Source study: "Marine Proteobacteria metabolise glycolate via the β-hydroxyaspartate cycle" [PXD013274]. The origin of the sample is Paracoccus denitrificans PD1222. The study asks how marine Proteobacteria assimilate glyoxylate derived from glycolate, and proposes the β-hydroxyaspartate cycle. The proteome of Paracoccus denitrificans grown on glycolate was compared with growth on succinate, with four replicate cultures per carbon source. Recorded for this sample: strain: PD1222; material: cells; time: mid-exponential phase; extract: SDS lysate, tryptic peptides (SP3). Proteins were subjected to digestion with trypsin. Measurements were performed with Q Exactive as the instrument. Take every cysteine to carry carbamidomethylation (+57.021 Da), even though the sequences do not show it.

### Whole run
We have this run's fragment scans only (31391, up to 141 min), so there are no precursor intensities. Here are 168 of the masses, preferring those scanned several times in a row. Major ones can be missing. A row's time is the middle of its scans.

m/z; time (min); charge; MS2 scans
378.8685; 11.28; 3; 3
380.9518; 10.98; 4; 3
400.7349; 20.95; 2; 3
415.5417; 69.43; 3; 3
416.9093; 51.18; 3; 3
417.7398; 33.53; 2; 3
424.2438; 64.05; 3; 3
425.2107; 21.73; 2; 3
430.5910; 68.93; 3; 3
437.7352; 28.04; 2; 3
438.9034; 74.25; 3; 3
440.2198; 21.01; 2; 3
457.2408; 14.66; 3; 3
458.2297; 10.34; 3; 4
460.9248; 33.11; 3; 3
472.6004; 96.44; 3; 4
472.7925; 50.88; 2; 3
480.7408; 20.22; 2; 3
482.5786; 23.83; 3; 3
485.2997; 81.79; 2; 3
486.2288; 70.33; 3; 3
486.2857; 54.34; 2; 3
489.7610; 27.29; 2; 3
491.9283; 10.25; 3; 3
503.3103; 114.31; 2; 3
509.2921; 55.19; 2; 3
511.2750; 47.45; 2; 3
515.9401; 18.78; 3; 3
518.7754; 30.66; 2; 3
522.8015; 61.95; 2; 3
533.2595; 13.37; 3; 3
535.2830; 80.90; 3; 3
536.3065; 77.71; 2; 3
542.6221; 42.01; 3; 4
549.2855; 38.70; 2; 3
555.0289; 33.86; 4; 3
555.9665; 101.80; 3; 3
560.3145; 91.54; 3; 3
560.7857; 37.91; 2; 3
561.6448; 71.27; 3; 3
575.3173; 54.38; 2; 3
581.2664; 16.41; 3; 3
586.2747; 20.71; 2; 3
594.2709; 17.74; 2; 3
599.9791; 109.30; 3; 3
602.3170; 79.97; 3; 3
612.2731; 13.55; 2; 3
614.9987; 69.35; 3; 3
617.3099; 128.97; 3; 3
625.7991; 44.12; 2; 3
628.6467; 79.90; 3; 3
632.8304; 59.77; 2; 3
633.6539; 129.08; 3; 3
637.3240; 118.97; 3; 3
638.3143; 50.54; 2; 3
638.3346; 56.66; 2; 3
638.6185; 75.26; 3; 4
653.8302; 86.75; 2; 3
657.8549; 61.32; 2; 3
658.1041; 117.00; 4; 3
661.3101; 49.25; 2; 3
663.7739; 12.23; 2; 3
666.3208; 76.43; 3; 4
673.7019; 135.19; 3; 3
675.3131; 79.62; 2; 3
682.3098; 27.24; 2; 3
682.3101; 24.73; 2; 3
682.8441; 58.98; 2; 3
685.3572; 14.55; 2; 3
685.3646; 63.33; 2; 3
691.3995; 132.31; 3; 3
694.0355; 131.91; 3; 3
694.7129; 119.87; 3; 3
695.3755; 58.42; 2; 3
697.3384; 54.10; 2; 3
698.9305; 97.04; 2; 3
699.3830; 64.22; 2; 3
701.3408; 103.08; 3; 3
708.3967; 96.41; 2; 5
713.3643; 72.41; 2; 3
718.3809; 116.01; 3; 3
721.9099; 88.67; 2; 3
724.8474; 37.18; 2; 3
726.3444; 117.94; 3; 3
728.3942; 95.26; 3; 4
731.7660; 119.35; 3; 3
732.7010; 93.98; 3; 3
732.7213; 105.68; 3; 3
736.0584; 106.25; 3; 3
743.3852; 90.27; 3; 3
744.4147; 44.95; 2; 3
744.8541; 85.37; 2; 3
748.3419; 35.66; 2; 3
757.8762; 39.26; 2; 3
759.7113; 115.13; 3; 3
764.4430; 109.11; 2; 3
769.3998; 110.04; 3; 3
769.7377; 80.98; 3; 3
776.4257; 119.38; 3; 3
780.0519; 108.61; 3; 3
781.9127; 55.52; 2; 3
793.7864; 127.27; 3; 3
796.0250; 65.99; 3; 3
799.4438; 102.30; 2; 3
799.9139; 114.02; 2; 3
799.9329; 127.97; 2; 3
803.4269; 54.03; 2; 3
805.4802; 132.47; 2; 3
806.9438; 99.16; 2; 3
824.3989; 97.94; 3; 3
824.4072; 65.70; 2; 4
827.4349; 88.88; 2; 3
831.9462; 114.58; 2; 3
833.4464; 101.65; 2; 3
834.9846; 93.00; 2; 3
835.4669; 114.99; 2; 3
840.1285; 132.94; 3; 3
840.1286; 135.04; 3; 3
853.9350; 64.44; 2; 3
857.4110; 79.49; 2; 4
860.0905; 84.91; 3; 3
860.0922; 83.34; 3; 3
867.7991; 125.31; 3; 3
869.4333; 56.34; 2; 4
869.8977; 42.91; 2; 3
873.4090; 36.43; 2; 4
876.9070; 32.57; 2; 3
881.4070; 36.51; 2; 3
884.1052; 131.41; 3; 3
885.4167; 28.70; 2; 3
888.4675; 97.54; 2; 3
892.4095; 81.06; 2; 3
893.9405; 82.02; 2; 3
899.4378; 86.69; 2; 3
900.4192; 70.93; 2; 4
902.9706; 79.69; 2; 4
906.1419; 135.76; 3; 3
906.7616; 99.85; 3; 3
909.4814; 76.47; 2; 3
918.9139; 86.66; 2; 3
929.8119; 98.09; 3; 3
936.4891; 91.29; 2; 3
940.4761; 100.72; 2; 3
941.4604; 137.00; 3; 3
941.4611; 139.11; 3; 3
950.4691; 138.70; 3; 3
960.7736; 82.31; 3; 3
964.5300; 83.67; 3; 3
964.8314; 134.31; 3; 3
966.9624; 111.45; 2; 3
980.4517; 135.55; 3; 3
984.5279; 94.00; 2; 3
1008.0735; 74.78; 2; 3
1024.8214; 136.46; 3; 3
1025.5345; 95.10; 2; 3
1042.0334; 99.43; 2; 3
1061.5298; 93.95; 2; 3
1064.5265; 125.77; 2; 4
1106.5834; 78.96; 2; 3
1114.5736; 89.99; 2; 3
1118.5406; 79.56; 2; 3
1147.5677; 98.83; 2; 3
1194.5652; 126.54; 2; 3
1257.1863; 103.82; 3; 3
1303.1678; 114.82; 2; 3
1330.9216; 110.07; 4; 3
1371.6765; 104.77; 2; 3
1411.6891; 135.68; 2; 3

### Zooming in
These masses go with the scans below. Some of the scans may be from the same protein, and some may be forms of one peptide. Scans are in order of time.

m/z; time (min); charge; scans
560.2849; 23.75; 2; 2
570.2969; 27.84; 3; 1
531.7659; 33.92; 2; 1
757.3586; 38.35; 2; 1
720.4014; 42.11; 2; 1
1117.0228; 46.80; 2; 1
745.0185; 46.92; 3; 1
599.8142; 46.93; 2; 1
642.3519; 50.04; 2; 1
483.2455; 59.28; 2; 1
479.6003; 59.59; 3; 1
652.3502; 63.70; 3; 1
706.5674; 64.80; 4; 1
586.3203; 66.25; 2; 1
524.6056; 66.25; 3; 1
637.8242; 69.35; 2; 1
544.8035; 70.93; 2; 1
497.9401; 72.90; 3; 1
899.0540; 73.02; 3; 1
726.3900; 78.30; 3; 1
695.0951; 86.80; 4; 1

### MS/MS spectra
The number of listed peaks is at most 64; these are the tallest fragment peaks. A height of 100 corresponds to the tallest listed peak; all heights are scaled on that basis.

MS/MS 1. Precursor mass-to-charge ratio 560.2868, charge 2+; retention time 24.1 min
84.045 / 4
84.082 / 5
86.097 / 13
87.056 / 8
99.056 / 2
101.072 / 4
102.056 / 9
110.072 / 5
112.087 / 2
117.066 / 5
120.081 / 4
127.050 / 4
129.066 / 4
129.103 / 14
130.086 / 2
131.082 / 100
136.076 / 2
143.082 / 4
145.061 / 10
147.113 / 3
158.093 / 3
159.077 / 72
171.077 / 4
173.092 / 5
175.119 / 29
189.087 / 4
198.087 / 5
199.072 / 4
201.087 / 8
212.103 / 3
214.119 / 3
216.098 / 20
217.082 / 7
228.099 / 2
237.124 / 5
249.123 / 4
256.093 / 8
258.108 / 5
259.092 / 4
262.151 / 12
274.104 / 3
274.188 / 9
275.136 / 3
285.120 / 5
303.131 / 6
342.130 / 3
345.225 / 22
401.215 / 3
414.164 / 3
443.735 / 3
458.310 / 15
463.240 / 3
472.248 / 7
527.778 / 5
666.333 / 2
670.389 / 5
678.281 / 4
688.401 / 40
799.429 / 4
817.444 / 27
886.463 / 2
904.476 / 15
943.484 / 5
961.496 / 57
What each peak is:
m/z 175.119: y(1)
m/z 274.188: y(2)
m/z 345.225: y(3)
m/z 458.310: y(4)
m/z 688.401: y(6)
m/z 817.444: y(7)
m/z 904.476: y(8)
m/z 961.496: y(9)
m/z 159.077: b(2)
m/z 216.098: b(3)
m/z 303.131: b(4)
m/z 158.093: y(1)-NH3
m/z 670.389: y(6)-H2O
m/z 799.429: y(7)-H2O
m/z 886.463: y(8)-H2O
m/z 443.735: y(8)-H2O^2+
m/z 943.484: y(9)-H2O
m/z 472.248: y(9)-H2O^2+
m/z 198.087: b(3)-H2O
m/z 285.120: b(4)-H2O
m/z 414.164: b(5)-H2O
m/z 131.082: a(2)
m/z 275.136: a(4)
m/z 101.072: internal AG-CO
m/z 117.066: internal GS-CO
m/z 127.050: internal GS-H2O
m/z 129.066: internal AG
m/z 145.061: internal GS
m/z 189.087: internal SE-CO
m/z 199.072: internal SE-H2O
m/z 217.082: internal SE
m/z 256.093: internal GSE-H2O
m/z 259.092: internal EE
m/z 274.104: internal GSE
m/z 84.045: immonium E-H2O
m/z 86.097: immonium L/I
m/z 102.056: immonium E
m/z 112.087: immonium R-NH3
Top candidate: SAGSEETLAVR
How sure: confident

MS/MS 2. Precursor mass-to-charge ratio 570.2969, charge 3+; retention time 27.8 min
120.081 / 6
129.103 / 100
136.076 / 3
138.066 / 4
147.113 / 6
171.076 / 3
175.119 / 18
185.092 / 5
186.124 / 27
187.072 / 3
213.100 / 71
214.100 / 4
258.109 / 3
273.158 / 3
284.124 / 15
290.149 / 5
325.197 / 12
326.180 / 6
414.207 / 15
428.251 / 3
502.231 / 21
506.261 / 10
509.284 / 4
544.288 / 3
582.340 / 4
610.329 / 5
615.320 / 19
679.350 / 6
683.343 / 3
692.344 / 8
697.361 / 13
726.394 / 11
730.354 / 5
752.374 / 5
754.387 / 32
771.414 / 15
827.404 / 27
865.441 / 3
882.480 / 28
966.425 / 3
What each peak is:
m/z 213.100: y(2)
m/z 326.180: y(3)
m/z 544.288: y(5)
m/z 615.320: y(6)
m/z 730.354: y(7)
m/z 827.404: y(8)
m/z 414.207: y(8)^2+
m/z 325.197: b(3)
m/z 509.284: b(5)
m/z 610.329: b(6)
m/z 697.361: b(7)
m/z 754.387: b(8)
m/z 882.480: b(9)
m/z 692.344: b(14)^2+
m/z 679.350: b(7)-H2O
m/z 865.441: b(9)-NH3
m/z 683.343: b(14)-H2O^2+
m/z 726.394: a(8)
m/z 185.092: internal PS
m/z 186.124: internal GK
m/z 187.072: internal DA
m/z 273.158: internal SGK
m/z 284.124: internal PDA
m/z 290.149: internal AFA
m/z 502.231: internal PDAFA
m/z 120.081: immonium F
Top candidate: RPAPSTSGKPDAFAIHG
How sure: confident

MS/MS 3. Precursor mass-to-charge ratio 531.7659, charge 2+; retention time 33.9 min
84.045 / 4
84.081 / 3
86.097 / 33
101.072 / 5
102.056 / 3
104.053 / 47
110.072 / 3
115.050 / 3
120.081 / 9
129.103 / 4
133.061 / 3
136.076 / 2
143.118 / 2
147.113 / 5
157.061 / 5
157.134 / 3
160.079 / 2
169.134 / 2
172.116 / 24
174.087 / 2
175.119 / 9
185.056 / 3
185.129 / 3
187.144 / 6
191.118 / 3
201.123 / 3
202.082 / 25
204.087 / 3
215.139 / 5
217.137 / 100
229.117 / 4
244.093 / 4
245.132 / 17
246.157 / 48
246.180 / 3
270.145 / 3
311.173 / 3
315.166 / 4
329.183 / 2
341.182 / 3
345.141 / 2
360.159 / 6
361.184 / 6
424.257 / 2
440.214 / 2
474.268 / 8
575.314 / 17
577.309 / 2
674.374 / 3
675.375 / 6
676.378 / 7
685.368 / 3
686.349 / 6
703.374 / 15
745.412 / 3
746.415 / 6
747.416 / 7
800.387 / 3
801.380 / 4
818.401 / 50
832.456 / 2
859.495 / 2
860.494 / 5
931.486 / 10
What each peak is:
m/z 175.119: y(1)
m/z 246.157: y(2)
m/z 361.184: y(3)
m/z 474.268: y(4)
m/z 575.314: y(5)
m/z 703.374: y(6)
m/z 818.401: y(7)
m/z 931.486: y(8)
m/z 245.132: b(2)
m/z 360.159: b(3)
m/z 685.368: y(6)-H2O
m/z 686.349: y(6)-NH3
m/z 800.387: y(7)-H2O
m/z 801.380: y(7)-NH3
m/z 217.137: a(2)
m/z 187.144: internal TL-CO
m/z 201.123: internal LD-CO
m/z 215.139: internal TL
m/z 229.117: internal LD
m/z 244.093: internal DQ
m/z 345.141: internal DQT
m/z 84.045: immonium Q-NH3
m/z 86.097: immonium L/I
m/z 101.072: immonium Q
m/z 104.053: immonium M
Top candidate: MLDQTLDAR
How sure: confident

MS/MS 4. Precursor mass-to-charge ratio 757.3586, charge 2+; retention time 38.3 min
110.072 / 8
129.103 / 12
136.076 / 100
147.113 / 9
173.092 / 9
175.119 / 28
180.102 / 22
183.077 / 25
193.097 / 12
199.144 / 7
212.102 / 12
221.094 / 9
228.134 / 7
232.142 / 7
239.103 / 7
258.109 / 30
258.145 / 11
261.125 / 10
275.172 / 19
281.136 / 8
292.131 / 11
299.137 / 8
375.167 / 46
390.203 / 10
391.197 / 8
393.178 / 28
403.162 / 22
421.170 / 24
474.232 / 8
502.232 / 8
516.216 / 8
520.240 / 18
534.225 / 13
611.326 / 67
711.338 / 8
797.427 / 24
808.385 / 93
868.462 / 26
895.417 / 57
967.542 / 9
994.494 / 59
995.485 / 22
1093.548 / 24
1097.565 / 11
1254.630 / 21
What each peak is:
m/z 147.113: y(1)
m/z 275.172: y(2)
m/z 390.203: y(3)
m/z 711.338: y(6)
m/z 808.385: y(7)
m/z 895.417: y(8)
m/z 994.494: y(9)
m/z 1093.548: y(10)
m/z 258.109: b(3)
m/z 421.170: b(4)
m/z 520.240: b(5)
m/z 129.103: y(1)-H2O
m/z 258.145: y(2)-NH3
m/z 183.077: b(2)-H2O
m/z 403.162: b(4)-H2O
m/z 502.232: b(5)-H2O
m/z 173.092: a(2)
m/z 393.178: a(4)
m/z 193.097: internal GY-CO
m/z 199.144: internal VV
m/z 221.094: internal GY
m/z 292.131: internal AGY
m/z 391.197: internal AGYV
m/z 136.076: immonium Y
Top candidate: EAGYVVSPGTYDQK
How sure: fairly confident

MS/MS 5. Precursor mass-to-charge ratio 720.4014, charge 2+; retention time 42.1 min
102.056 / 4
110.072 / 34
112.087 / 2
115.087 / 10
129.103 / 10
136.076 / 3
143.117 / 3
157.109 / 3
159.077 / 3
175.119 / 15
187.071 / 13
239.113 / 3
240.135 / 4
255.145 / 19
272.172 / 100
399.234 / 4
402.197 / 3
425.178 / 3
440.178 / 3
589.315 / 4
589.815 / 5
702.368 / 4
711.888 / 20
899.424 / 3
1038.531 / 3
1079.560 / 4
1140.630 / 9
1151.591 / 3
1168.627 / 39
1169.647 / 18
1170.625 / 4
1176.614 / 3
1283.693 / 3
What each peak is:
m/z 175.119: y(1)
m/z 272.172: y(2)
m/z 1170.625: y(11)
m/z 1283.693: y(12)
m/z 399.234: b(3)
m/z 1168.627: b(11)
m/z 157.109: y(1)-H2O
m/z 255.145: y(2)-NH3
m/z 1151.591: b(11)-NH3
m/z 1140.630: a(11)
m/z 711.888: prec-NH3^2+
m/z 102.056: immonium E
m/z 112.087: immonium R-NH3
Top candidate: RLEAQGLAISEPR
How sure: fairly confident

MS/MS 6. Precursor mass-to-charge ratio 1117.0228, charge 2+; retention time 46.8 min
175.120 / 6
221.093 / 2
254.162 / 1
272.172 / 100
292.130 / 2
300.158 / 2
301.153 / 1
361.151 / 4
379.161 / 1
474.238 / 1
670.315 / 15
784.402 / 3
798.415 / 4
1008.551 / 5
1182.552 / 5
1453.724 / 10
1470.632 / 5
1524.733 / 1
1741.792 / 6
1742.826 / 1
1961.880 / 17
What each peak is:
m/z 175.120: y(1)
m/z 272.172: y(2)
m/z 670.315: y(6)
m/z 798.415: y(7)
m/z 1008.551: y(9)
m/z 1453.724: y(13)
m/z 1524.733: y(14)
m/z 1741.792: y(16)
m/z 221.093: b(2)
m/z 292.130: b(3)
m/z 379.161: b(4)
m/z 1961.880: b(19)
m/z 254.162: y(2)-H2O
m/z 361.151: b(4)-H2O
m/z 474.238: b(5)-H2O
Top candidate: GYASIGCAPCTSPIKPGEDPR
How sure: confident

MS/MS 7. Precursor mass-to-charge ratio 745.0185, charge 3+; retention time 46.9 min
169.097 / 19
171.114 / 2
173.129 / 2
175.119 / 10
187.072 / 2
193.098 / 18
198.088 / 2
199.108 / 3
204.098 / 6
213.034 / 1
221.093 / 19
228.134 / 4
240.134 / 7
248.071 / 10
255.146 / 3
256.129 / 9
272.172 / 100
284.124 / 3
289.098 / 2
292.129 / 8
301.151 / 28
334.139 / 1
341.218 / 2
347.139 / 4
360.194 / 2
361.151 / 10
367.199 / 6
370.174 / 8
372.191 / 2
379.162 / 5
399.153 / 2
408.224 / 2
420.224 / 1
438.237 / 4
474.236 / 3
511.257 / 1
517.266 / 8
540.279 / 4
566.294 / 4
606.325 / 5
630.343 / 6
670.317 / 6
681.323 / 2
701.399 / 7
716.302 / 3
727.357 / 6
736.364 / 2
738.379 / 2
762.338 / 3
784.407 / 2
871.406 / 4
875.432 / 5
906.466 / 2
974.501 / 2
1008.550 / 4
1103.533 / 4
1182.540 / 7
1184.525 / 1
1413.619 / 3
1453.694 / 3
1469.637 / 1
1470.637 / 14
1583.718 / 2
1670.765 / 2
The same neutral mass as scan 6, in a different charge state and at about the same time. Shared peaks include scan 6's b(2), b(3), b(4), y(1), y(2), y(6) and y(9).
What each peak is:
m/z 175.119: y(1)
m/z 272.172: y(2)
m/z 670.317: y(6)
m/z 1008.550: y(9)
m/z 727.357: y(13)^2+
m/z 871.406: y(16)^2+
m/z 221.093: b(2)
m/z 292.129: b(3)
m/z 379.162: b(4)
m/z 255.146: y(2)-NH3
m/z 370.174: y(3)-NH3
m/z 361.151: b(4)-H2O
m/z 474.236: b(5)-H2O
m/z 193.098: a(2)
m/z 169.097: internal AP
m/z 171.114: internal IG
m/z 187.072: internal GE
m/z 284.124: internal PGE
m/z 289.098: internal GCA
m/z 399.153: internal PGED
Top candidate: GYASIGCAPCTSPIKPGEDPR
How sure: fairly confident

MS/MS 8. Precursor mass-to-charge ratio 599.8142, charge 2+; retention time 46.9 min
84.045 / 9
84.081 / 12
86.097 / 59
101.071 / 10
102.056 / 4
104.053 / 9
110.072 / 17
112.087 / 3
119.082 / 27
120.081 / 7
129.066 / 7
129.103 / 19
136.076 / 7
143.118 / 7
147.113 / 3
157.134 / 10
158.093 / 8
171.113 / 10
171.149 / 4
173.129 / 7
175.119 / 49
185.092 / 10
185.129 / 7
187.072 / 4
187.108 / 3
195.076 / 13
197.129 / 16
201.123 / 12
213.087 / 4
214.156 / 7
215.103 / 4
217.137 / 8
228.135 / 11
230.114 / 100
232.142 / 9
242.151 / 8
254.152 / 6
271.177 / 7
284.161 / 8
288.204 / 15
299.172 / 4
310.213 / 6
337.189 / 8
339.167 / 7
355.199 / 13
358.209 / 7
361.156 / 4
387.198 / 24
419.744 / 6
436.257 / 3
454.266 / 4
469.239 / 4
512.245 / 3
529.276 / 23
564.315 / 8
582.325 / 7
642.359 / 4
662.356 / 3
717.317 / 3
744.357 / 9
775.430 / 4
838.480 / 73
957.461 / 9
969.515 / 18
What each peak is:
m/z 175.119: y(1)
m/z 529.276: y(5)
m/z 642.359: y(6)
m/z 838.480: y(8)
m/z 419.744: y(8)^2+
m/z 969.515: y(9)
m/z 230.114: b(2)
m/z 361.156: b(3)
m/z 158.093: y(1)-NH3
m/z 512.245: y(5)-NH3
m/z 213.087: b(2)-NH3
m/z 129.066: internal GA
m/z 187.072: internal EG
m/z 197.129: internal PV
m/z 310.213: internal PVI
m/z 84.045: immonium E-H2O
m/z 86.097: immonium L/I
m/z 101.071: immonium Q
m/z 102.056: immonium E
m/z 104.053: immonium M
m/z 112.087: immonium R-NH3
Top candidate: TQMPVIPEGAR
How sure: confident

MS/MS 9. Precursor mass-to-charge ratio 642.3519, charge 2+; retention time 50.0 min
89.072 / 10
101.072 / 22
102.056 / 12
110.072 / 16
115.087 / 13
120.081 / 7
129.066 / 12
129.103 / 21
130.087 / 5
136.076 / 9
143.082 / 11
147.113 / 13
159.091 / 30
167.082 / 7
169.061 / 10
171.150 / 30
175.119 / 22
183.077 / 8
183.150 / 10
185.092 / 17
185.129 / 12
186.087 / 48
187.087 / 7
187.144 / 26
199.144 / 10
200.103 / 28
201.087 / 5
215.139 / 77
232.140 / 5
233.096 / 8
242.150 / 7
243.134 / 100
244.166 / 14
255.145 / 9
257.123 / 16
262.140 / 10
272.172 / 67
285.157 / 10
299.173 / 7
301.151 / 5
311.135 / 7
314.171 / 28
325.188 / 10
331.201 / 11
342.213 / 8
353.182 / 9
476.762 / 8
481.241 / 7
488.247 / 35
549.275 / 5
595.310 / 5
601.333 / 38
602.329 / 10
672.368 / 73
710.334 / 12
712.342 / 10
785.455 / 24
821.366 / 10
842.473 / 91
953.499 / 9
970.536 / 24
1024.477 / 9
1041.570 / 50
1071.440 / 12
Against scan 5, this peptide measures about 156.10 Da lighter. Shared peaks include scan 5's y(1) and y(2). Moved by the same mass: that scan's b(3) to 243.134 (b(2) here).
What each peak is:
m/z 175.119: y(1)
m/z 272.172: y(2)
m/z 488.247: y(4)
m/z 601.333: y(5)
m/z 672.368: y(6)
m/z 785.455: y(7)
m/z 842.473: y(8)
m/z 970.536: y(9)
m/z 1041.570: y(10)
m/z 243.134: b(2)
m/z 314.171: b(3)
m/z 255.145: y(2)-NH3
m/z 953.499: y(9)-NH3
m/z 476.762: y(9)-H2O^2+
m/z 481.241: b(5)-H2O
m/z 595.310: b(6)-NH3
m/z 215.139: a(2)
m/z 183.077: internal EA-H2O
m/z 185.129: internal LA
m/z 186.087: internal QG
m/z 200.103: internal AQ
m/z 201.087: internal EA
m/z 242.150: internal GLA
m/z 257.123: internal AQG
m/z 299.173: internal QGL
m/z 101.072: immonium Q
m/z 102.056: immonium E
Top candidate: LEAQGLAISEPR
How sure: confident

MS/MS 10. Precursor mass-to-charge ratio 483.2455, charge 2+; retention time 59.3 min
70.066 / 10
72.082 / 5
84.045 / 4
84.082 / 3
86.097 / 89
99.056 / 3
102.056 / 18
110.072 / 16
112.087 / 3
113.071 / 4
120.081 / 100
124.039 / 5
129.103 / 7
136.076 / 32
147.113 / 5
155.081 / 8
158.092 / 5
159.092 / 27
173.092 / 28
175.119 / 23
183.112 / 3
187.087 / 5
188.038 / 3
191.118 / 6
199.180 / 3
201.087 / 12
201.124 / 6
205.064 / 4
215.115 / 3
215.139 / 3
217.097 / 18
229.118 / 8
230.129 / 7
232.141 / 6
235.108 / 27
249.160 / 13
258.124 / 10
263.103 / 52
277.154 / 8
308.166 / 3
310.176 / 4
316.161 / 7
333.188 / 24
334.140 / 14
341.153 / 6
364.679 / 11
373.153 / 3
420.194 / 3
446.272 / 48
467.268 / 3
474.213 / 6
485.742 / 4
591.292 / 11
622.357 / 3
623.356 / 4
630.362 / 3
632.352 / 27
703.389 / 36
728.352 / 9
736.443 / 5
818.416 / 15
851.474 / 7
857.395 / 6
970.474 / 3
What each peak is:
m/z 175.119: y(1)
m/z 232.141: y(2)
m/z 333.188: y(3)
m/z 446.272: y(4)
m/z 632.352: y(5)
m/z 703.389: y(6)
m/z 818.416: y(7)
m/z 263.103: b(2)
m/z 334.140: b(3)
m/z 158.092: y(1)-NH3
m/z 215.115: y(2)-NH3
m/z 316.161: y(3)-NH3
m/z 308.166: y(5)-NH3^2+
m/z 235.108: a(2)
m/z 215.139: internal IT
m/z 230.129: internal AW-CO
m/z 258.124: internal AW
m/z 373.153: internal DAW
m/z 86.097: immonium L/I
m/z 112.087: immonium R-NH3
m/z 120.081: immonium F
m/z 159.092: immonium W
Top candidate: FDAWITGR
How sure: confident

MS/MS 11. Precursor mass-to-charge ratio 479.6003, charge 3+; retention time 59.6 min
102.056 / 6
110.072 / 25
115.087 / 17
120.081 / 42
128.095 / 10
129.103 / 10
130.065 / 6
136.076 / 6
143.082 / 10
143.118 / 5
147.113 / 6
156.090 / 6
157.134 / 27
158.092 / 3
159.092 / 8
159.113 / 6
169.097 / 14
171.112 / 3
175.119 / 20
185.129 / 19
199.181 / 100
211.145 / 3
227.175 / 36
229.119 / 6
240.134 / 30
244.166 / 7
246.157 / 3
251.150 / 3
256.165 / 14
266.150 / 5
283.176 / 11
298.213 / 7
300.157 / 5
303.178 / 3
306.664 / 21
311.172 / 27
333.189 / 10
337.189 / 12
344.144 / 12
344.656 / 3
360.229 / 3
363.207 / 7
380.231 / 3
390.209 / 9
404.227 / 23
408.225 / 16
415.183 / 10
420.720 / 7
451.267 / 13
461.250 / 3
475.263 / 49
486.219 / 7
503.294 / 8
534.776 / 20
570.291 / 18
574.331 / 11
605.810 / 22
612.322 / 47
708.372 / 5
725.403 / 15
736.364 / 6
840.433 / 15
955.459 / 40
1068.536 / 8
What each peak is:
m/z 175.119: y(1)
m/z 246.157: y(2)
m/z 333.189: y(3)
m/z 404.227: y(4)
m/z 475.263: y(5)
m/z 612.322: y(6)
m/z 306.664: y(6)^2+
m/z 725.403: y(7)
m/z 363.207: y(7)^2+
m/z 840.433: y(8)
m/z 420.720: y(8)^2+
m/z 955.459: y(9)
m/z 1068.536: y(10)
m/z 534.776: y(10)^2+
m/z 570.291: y(11)^2+
m/z 605.810: y(12)^2+
m/z 227.175: b(2)
m/z 298.213: b(3)
m/z 158.092: y(1)-NH3
m/z 199.181: a(2)
m/z 115.087: internal AA-CO
m/z 143.082: internal AA
m/z 157.134: internal LA-CO
m/z 185.129: internal LA
m/z 229.119: internal ID
m/z 251.150: internal LH
m/z 256.165: internal LAA
m/z 300.157: internal AID
m/z 344.144: internal IDD
m/z 415.183: internal AIDD
m/z 110.072: immonium H
Top candidate: LLAAIDDLHAASAR
How sure: confident

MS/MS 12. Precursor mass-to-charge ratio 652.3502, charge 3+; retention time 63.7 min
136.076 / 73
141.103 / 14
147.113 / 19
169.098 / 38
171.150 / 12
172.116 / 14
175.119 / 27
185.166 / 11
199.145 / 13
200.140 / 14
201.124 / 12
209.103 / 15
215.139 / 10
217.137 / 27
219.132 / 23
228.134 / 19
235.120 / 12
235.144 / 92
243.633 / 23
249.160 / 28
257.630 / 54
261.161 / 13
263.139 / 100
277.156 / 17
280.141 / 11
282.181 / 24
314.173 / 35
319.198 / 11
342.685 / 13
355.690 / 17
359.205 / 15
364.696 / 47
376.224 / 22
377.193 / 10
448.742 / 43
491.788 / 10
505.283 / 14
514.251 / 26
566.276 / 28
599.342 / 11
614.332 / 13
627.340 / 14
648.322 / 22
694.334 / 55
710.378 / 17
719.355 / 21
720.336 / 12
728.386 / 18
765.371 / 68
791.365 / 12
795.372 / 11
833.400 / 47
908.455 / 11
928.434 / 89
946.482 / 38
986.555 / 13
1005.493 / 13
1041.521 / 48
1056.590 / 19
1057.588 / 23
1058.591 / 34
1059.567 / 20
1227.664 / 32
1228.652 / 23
What each peak is:
m/z 147.113: y(1)
m/z 319.198: y(3)
m/z 648.322: y(6)
m/z 719.355: y(7)
m/z 833.400: y(8)
m/z 946.482: y(9)
m/z 1059.567: y(10)
m/z 1227.664: y(12)
m/z 614.332: y(12)^2+
m/z 209.103: b(2)
m/z 280.141: b(3)
m/z 377.193: b(4)
m/z 514.251: b(5)
m/z 257.630: b(5)^2+
m/z 627.340: b(6)
m/z 314.173: b(6)^2+
m/z 728.386: b(7)
m/z 364.696: b(7)^2+
m/z 448.742: b(9)^2+
m/z 505.283: b(10)^2+
m/z 710.378: b(7)-H2O
m/z 355.690: b(7)-H2O^2+
m/z 599.342: a(6)
m/z 282.181: internal PAI
Top candidate: HAAPHLTPAILNAAEEATK
How sure: confident

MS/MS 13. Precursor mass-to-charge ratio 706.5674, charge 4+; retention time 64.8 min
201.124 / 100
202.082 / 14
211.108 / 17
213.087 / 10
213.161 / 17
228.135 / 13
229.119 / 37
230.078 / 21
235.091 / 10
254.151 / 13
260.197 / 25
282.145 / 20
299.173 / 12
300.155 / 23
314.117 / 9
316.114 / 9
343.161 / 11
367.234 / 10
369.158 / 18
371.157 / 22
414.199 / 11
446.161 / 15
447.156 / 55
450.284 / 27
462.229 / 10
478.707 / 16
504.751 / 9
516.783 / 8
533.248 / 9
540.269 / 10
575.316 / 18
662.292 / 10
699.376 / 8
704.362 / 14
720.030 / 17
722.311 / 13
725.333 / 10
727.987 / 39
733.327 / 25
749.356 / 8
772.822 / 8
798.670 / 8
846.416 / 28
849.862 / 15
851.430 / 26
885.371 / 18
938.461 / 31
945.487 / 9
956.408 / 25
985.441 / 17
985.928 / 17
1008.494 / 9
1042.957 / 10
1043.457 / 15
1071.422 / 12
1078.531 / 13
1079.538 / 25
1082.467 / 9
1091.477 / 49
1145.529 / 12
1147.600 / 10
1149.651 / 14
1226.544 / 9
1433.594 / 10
What each peak is:
m/z 450.284: y(3)
m/z 725.333: y(5)
m/z 885.371: y(6)
m/z 956.408: y(7)
m/z 478.707: y(7)^2+
m/z 1071.422: y(8)
m/z 1433.594: y(11)
m/z 849.862: y(13)^2+
m/z 985.441: y(16)^2+
m/z 1042.957: y(17)^2+
m/z 1091.477: y(18)^2+
m/z 727.987: y(18)^3+
m/z 229.119: b(2)
m/z 300.155: b(3)
m/z 772.822: y(12)-NH3^2+
m/z 1082.467: y(18)-H2O^2+
m/z 211.108: b(2)-H2O
m/z 282.145: b(3)-H2O
m/z 201.124: a(2)
m/z 202.082: internal ND-CO
m/z 213.087: internal DP
m/z 228.135: internal LN
m/z 230.078: internal ND
m/z 299.173: internal ALN
m/z 343.161: internal LND
m/z 371.157: internal PDGT
m/z 414.199: internal ALND
m/z 1043.457: y(17)^2+ isotope
Top candidate: EVALNDPDGTLHQFNTDACCDFRK
How sure: confident

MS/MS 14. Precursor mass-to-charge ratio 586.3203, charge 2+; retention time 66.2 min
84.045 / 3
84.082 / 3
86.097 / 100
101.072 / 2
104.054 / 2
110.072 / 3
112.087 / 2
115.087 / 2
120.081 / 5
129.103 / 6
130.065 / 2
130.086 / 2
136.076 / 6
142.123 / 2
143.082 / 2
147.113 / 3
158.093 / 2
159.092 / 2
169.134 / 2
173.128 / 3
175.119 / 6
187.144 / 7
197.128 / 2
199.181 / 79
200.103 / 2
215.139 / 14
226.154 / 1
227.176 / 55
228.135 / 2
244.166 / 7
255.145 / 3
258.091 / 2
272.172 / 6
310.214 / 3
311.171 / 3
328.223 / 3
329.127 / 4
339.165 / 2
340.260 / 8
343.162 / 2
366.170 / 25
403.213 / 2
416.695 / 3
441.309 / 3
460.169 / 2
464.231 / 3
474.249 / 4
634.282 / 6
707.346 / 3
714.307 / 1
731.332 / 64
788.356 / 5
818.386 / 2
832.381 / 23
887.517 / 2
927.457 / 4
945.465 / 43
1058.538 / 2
What each peak is:
m/z 175.119: y(1)
m/z 272.172: y(2)
m/z 403.213: y(3)
m/z 474.249: y(4)
m/z 634.282: y(5)
m/z 731.332: y(6)
m/z 366.170: y(6)^2+
m/z 832.381: y(7)
m/z 416.695: y(7)^2+
m/z 945.465: y(8)
m/z 227.176: b(2)
m/z 340.260: b(3)
m/z 441.309: b(4)
m/z 158.093: y(1)-NH3
m/z 255.145: y(2)-NH3
m/z 714.307: y(6)-NH3
m/z 927.457: y(8)-H2O
m/z 464.231: y(8)-H2O^2+
m/z 199.181: a(2)
m/z 187.144: internal LT-CO
m/z 197.128: internal LT-H2O
m/z 215.139: internal LT
m/z 258.091: internal PC
m/z 310.214: internal ILT-H2O
m/z 328.223: internal ILT
m/z 329.127: internal PCA
m/z 460.169: internal PCAM
m/z 86.097: immonium L/I
m/z 104.054: immonium M
m/z 112.087: immonium R-NH3
Top candidate: LILTPCAMPR
How sure: confident

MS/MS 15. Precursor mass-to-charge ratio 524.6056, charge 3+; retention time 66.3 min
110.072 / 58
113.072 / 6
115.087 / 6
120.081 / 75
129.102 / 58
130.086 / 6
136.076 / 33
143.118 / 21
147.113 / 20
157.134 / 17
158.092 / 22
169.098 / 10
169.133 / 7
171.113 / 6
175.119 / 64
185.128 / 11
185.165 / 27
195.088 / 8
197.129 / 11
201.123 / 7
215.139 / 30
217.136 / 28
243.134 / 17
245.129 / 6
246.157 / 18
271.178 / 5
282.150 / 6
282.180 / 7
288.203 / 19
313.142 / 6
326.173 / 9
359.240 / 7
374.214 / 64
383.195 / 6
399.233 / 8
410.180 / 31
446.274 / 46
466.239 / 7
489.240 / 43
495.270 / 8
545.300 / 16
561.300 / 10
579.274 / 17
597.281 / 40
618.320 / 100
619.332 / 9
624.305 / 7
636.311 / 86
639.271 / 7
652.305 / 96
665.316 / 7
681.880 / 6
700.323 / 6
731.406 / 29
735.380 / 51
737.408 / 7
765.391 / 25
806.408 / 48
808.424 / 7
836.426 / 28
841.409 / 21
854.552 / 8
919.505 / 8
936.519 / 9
What each peak is:
m/z 175.119: y(1)
m/z 288.203: y(2)
m/z 359.240: y(3)
m/z 446.274: y(4)
m/z 561.300: y(5)
m/z 618.320: y(6)
m/z 731.406: y(7)
m/z 185.128: b(2)
m/z 466.239: b(5)
m/z 597.281: b(6)
m/z 841.409: b(8)
m/z 158.092: y(1)-NH3
m/z 271.178: y(2)-NH3
m/z 579.274: b(6)-H2O
m/z 157.134: a(2)
m/z 110.072: immonium H
m/z 120.081: immonium F
Top candidate: IAHGSMPFLGDSAIR
How sure: confident
Apparently also in the isolation window: HGTNLEIAVFDQAR/3 at m/z 524.27, with b(2) 195.088, y(2) 246.157, y(3) 374.214, b(4) 410.180, y(4) 489.240, y(5) 636.311, b(6) 652.305, y(6) 735.380, b(7) 765.391, b(8) 836.426, y(8) 919.505

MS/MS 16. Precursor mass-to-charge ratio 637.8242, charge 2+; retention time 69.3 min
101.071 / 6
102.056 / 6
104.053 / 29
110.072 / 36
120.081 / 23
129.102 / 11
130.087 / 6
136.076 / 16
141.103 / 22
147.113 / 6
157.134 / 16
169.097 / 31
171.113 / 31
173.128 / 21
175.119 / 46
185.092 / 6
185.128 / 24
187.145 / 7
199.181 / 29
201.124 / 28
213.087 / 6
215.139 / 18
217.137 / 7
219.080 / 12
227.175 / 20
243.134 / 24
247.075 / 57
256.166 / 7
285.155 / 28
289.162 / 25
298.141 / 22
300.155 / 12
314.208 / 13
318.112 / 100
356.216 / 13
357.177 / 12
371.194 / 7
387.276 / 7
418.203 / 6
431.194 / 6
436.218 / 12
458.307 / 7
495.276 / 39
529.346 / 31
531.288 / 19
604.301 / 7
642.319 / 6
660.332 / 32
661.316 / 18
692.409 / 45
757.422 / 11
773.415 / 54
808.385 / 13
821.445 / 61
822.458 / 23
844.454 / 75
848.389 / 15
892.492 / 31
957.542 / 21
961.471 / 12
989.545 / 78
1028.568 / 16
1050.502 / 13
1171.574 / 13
What each peak is:
m/z 175.119: y(1)
m/z 289.162: y(2)
m/z 418.203: y(3)
m/z 531.288: y(4)
m/z 660.332: y(5)
m/z 773.415: y(6)
m/z 844.454: y(7)
m/z 957.542: y(8)
m/z 1028.568: y(9)
m/z 247.075: b(2)
m/z 318.112: b(3)
m/z 431.194: b(4)
m/z 642.319: y(5)-H2O
m/z 219.080: a(2)
m/z 256.166: internal ALA
m/z 300.155: internal DAL
m/z 356.216: internal LEI
m/z 357.177: internal IEN
m/z 371.194: internal DALA
m/z 102.056: immonium E
m/z 104.053: immonium M
Top candidate: MDALALEIENR
How sure: confident
Apparently also in the isolation window: LGNPAEYAALVR/2 at m/z 637.35, with b(2) 171.113, b(3) 285.155, y(4) 458.307, y(5) 529.346, y(6) 692.409, y(8) 892.492, y(9) 989.545

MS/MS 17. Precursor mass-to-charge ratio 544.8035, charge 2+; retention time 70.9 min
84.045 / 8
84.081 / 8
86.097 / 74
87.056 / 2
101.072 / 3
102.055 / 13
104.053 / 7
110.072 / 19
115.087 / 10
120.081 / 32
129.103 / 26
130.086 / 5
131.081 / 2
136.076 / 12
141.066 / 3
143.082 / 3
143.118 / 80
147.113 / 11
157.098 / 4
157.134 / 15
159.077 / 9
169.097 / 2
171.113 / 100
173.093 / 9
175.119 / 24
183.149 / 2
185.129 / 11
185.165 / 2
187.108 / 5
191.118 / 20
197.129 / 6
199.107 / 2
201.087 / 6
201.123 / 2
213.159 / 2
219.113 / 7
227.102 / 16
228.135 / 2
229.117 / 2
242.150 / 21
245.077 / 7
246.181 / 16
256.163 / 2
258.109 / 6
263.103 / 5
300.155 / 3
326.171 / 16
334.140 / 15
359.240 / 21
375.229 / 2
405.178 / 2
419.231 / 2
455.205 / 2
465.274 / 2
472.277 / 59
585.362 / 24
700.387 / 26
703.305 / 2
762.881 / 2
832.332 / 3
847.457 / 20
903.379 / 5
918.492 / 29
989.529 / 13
What each peak is:
m/z 147.113: y(1)
m/z 246.181: y(2)
m/z 375.229: y(3)
m/z 472.277: y(4)
m/z 585.362: y(5)
m/z 700.387: y(6)
m/z 847.457: y(7)
m/z 918.492: y(8)
m/z 989.529: y(9)
m/z 171.113: b(2)
m/z 242.150: b(3)
m/z 129.103: y(1)-H2O
m/z 130.086: y(1)-NH3
m/z 143.118: a(2)
m/z 115.087: internal AA-CO
m/z 143.082: internal AA
m/z 191.118: internal AF-CO
m/z 199.107: internal PE-CO
m/z 201.123: internal DL-CO
m/z 219.113: internal AF
m/z 227.102: internal PE
m/z 229.117: internal DL
m/z 263.103: internal FD
m/z 326.171: internal DLP
m/z 334.140: internal AFD
m/z 405.178: internal AAFD
m/z 84.045: immonium E-H2O
m/z 84.081: immonium K-NH3
m/z 86.097: immonium L/I
m/z 102.055: immonium E
m/z 120.081: immonium F
Top candidate: VAAFDLPEVK
How sure: confident

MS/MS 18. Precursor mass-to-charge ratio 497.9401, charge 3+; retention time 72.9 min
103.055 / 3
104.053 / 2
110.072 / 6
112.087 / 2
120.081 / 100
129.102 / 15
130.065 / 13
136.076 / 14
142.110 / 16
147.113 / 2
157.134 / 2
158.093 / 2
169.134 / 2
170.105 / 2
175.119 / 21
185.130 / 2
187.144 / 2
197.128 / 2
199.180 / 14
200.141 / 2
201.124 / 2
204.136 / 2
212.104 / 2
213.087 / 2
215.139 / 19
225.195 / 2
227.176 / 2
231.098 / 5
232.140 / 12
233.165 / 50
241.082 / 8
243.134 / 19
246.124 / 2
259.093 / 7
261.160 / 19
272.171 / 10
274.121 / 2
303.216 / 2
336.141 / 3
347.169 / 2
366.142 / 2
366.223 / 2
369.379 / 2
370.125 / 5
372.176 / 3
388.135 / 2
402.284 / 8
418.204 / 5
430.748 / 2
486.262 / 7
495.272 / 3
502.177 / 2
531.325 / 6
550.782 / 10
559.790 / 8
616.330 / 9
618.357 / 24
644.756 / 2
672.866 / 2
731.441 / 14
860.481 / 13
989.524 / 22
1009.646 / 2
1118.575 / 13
What each peak is:
m/z 175.119: y(1)
m/z 303.216: y(2)
m/z 402.284: y(3)
m/z 531.325: y(4)
m/z 618.357: y(5)
m/z 731.441: y(6)
m/z 366.223: y(6)^2+
m/z 860.481: y(7)
m/z 430.748: y(7)^2+
m/z 989.524: y(8)
m/z 495.272: y(8)^2+
m/z 1118.575: y(9)
m/z 559.790: y(9)^2+
m/z 616.330: y(10)^2+
m/z 672.866: y(11)^2+
m/z 261.160: b(2)
m/z 158.093: y(1)-NH3
m/z 486.262: y(8)-H2O^2+
m/z 550.782: y(9)-H2O^2+
m/z 233.165: a(2)
m/z 199.180: internal LI-CO
m/z 201.124: internal LS
m/z 215.139: internal IE-CO
m/z 227.176: internal LI
m/z 231.098: internal EE-CO
m/z 241.082: internal EE-H2O
m/z 243.134: internal IE
m/z 259.093: internal EE
m/z 370.125: internal EEE-H2O
m/z 372.176: internal IEE
m/z 388.135: internal EEE
m/z 112.087: immonium R-NH3
m/z 120.081: immonium F
Top candidate: FLIEEELSEVKR
How sure: confident

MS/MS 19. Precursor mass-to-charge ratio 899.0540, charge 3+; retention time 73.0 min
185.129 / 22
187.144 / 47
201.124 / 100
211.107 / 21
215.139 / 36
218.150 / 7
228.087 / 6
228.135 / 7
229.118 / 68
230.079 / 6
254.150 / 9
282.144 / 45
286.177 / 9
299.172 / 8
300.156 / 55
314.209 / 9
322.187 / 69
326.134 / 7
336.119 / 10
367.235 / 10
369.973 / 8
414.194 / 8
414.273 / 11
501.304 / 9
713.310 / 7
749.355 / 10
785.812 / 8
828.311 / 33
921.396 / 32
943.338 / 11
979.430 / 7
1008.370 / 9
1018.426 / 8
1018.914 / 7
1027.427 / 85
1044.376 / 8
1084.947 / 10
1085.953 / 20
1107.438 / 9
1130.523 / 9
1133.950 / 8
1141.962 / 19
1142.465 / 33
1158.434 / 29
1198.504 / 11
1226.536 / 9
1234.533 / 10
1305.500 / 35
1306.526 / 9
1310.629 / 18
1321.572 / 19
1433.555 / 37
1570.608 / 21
Relative to scan 13, this peptide measures about 128.10 Da lighter. Recurring here: that scan's b(2) and b(3). Moved by the same mass, divided by the ion's charge: scan 13's y(3) to 322.187 (y(2) here), y(7) to 828.311 (y(6) here), y(8) to 943.338 (y(7) here), y(11) to 1305.500 (y(10) here), y(13)^2+ to 785.812 (y(12)^2+ here).
What each peak is:
m/z 322.187: y(2)
m/z 828.311: y(6)
m/z 943.338: y(7)
m/z 1158.434: y(9)
m/z 1305.500: y(10)
m/z 1433.555: y(11)
m/z 1570.608: y(12)
m/z 785.812: y(12)^2+
m/z 921.396: y(15)^2+
m/z 1027.427: y(17)^2+
m/z 1084.947: y(18)^2+
m/z 1141.962: y(19)^2+
m/z 1198.504: y(20)^2+
m/z 229.118: b(2)
m/z 300.156: b(3)
m/z 1018.426: y(17)-H2O^2+
m/z 1018.914: y(17)-NH3^2+
m/z 211.107: b(2)-H2O
m/z 282.144: b(3)-H2O
m/z 201.124: a(2)
m/z 185.129: internal AL
m/z 187.144: internal TL-CO
m/z 215.139: internal TL
m/z 228.135: internal LN
m/z 230.079: internal ND
m/z 299.172: internal ALN
m/z 1142.465: y(19)^2+ isotope
Top candidate: EVALNDPDGTLHQFNTDACCDFR
How sure: confident

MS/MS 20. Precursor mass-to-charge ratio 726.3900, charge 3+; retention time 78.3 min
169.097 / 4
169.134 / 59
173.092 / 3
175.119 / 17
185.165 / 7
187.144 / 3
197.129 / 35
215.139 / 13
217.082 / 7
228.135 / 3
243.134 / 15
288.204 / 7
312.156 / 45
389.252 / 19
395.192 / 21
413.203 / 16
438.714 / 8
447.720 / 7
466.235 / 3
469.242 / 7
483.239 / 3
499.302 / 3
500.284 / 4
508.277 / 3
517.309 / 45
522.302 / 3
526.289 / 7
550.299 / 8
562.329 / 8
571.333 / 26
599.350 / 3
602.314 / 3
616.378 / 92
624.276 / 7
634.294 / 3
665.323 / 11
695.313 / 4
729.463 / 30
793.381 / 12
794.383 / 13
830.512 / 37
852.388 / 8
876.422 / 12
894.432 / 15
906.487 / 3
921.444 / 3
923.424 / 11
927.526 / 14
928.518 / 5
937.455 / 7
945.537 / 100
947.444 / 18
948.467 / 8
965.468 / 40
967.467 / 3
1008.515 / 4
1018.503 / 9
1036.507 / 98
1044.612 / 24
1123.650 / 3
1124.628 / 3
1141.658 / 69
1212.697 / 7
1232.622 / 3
What each peak is:
m/z 175.119: y(1)
m/z 288.204: y(2)
m/z 389.252: y(3)
m/z 517.309: y(4)
m/z 616.378: y(5)
m/z 729.463: y(6)
m/z 830.512: y(7)
m/z 945.537: y(8)
m/z 1044.612: y(9)
m/z 1141.658: y(10)
m/z 571.333: y(10)^2+
m/z 1212.697: y(11)
m/z 243.134: b(2)
m/z 550.299: b(5)
m/z 665.323: b(6)
m/z 793.381: b(7)
m/z 894.432: b(8)
m/z 447.720: b(8)^2+
m/z 965.468: b(9)
m/z 483.239: b(9)^2+
m/z 1036.507: b(10)
m/z 1232.622: b(12)
m/z 499.302: y(4)-H2O
m/z 500.284: y(4)-NH3
m/z 599.350: y(5)-NH3
m/z 927.526: y(8)-H2O
m/z 928.518: y(8)-NH3
m/z 1123.650: y(10)-H2O
m/z 1124.628: y(10)-NH3
m/z 562.329: y(10)-H2O^2+
m/z 876.422: b(8)-H2O
m/z 438.714: b(8)-H2O^2+
m/z 1018.503: b(10)-H2O
m/z 215.139: a(2)
m/z 522.302: a(5)
m/z 1008.515: a(10)
m/z 169.097: internal AP
m/z 169.134: internal PV-CO
m/z 173.092: internal TA
m/z 197.129: internal PV
m/z 217.082: internal DT
m/z 228.135: internal VQ
m/z 312.156: internal PVD
m/z 413.203: internal PVDT
m/z 526.289: internal PVDTL
m/z 794.383: b(7) isotope
Top candidate: IEVAHDQTAAPVDTLVQTIR
How sure: confident

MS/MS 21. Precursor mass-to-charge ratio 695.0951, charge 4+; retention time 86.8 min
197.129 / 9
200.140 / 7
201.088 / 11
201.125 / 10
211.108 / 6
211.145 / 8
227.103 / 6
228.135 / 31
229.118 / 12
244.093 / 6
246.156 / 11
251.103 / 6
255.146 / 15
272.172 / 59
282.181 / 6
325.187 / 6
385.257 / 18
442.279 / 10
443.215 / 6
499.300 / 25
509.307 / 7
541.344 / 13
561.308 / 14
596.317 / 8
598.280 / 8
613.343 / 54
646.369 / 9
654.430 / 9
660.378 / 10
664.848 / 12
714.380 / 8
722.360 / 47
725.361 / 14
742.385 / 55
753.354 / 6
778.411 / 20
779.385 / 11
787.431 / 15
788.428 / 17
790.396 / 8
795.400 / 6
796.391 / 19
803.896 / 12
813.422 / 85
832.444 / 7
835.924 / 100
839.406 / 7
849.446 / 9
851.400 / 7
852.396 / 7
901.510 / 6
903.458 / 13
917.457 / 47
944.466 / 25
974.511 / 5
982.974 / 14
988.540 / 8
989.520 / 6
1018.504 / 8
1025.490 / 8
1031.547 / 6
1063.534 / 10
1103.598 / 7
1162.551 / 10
What each peak is:
m/z 272.172: y(2)
m/z 385.257: y(3)
m/z 499.300: y(4)
m/z 613.343: y(5)
m/z 742.385: y(6)
m/z 813.422: y(7)
m/z 944.466: y(8)
m/z 228.135: b(2)
m/z 325.187: b(3)
m/z 509.307: b(5)
m/z 646.369: b(6)
m/z 832.444: b(7)
m/z 988.540: b(8)
m/z 664.848: b(11)^2+
m/z 714.380: b(12)^2+
m/z 778.411: b(13)^2+
m/z 835.924: b(14)^2+
m/z 917.457: b(15)^2+
m/z 982.974: b(16)^2+
m/z 1018.504: b(17)^2+
m/z 255.146: y(2)-NH3
m/z 596.317: y(5)-NH3
m/z 725.361: y(6)-NH3
m/z 796.391: y(7)-NH3
m/z 211.108: b(2)-NH3
m/z 200.140: a(2)
m/z 201.088: internal AE
m/z 211.145: internal PL
m/z 244.093: internal QD
m/z 282.181: internal PLA
Top candidate: INPLAHWRPQDVQDYMAENNLPR
How sure: confident

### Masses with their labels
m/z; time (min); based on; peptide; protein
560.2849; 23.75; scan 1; SAGSEETLAVR; Transcriptional regulator, GntR family (A1B662)
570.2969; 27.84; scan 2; RPAPSTSGKPDAFAIHG; Transcriptional regulator, GntR family (A1B662)
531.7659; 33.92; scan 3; MLDQTLDAR; cysH
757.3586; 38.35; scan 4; EAGYVVSPGTYDQK; Probable succinyl-diaminopimelate desuccinylase (A1B8W6)
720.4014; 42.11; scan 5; RLEAQGLAISEPR; Transcriptional regulator, GntR family (A1B662)
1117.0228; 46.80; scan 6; GYASIGCAPCTSPIKPGEDPR; cysH
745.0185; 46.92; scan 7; GYASIGCAPCTSPIKPGEDPR; cysH
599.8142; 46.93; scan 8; TQMPVIPEGAR; Probable succinyl-diaminopimelate desuccinylase (A1B8W6)
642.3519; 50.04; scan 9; LEAQGLAISEPR; Transcriptional regulator, GntR family (A1B662)
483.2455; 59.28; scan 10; FDAWITGR; cysH
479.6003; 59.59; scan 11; LLAAIDDLHAASAR; Transcriptional regulator, GntR family (A1B662)
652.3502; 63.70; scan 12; HAAPHLTPAILNAAEEATK; Transcriptional regulator, GntR family (A1B662)
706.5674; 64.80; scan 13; EVALNDPDGTLHQFNTDACCDFRK; cysH
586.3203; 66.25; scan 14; LILTPCAMPR; Transcriptional regulator, GntR family (A1B662)
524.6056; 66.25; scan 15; IAHGSMPFLGDSAIR; Probable succinyl-diaminopimelate desuccinylase (A1B8W6)
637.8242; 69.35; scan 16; MDALALEIENR; Probable succinyl-diaminopimelate desuccinylase (A1B8W6)
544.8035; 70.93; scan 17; VAAFDLPEVK; Transcriptional regulator, GntR family (A1B662)
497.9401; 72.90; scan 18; FLIEEELSEVKR; Probable succinyl-diaminopimelate desuccinylase (A1B8W6)
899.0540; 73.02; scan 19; EVALNDPDGTLHQFNTDACCDFR; cysH
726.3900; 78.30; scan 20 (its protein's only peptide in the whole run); IEVAHDQTAAPVDTLVQTIR; Heavy metal transport/detoxification protein (A1B778) (rests on one peptide)
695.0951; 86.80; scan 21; INPLAHWRPQDVQDYMAENNLPR; cysH

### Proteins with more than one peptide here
- Scans 1, 2, 5, 9, 11, 12, 14 and 17: 8 peptides of Transcriptional regulator, GntR family (Pden_2922, A1B662). These scans cover residues 2-12, 54-66, 71-80, 96-114, 135-158 and 205-221 of its 221 residues.
- Scans 3, 6, 7, 10, 13, 19 and 21: 6 peptides of Adenosine 5'-phosphosulfate reductase (cysH, A1AZS4). These scans cover residues 1-9, 101-124, 135-142, 166-188 and 195-215 of its 243 residues.
- Scans 4, 8, 15, 16 and 18: 5 peptides of Probable succinyl-diaminopimelate desuccinylase (Pden_3894, A1B8W6). These scans cover residues 1-11, 208-222, 244-254, 294-305 and 357-370 of its 433 residues.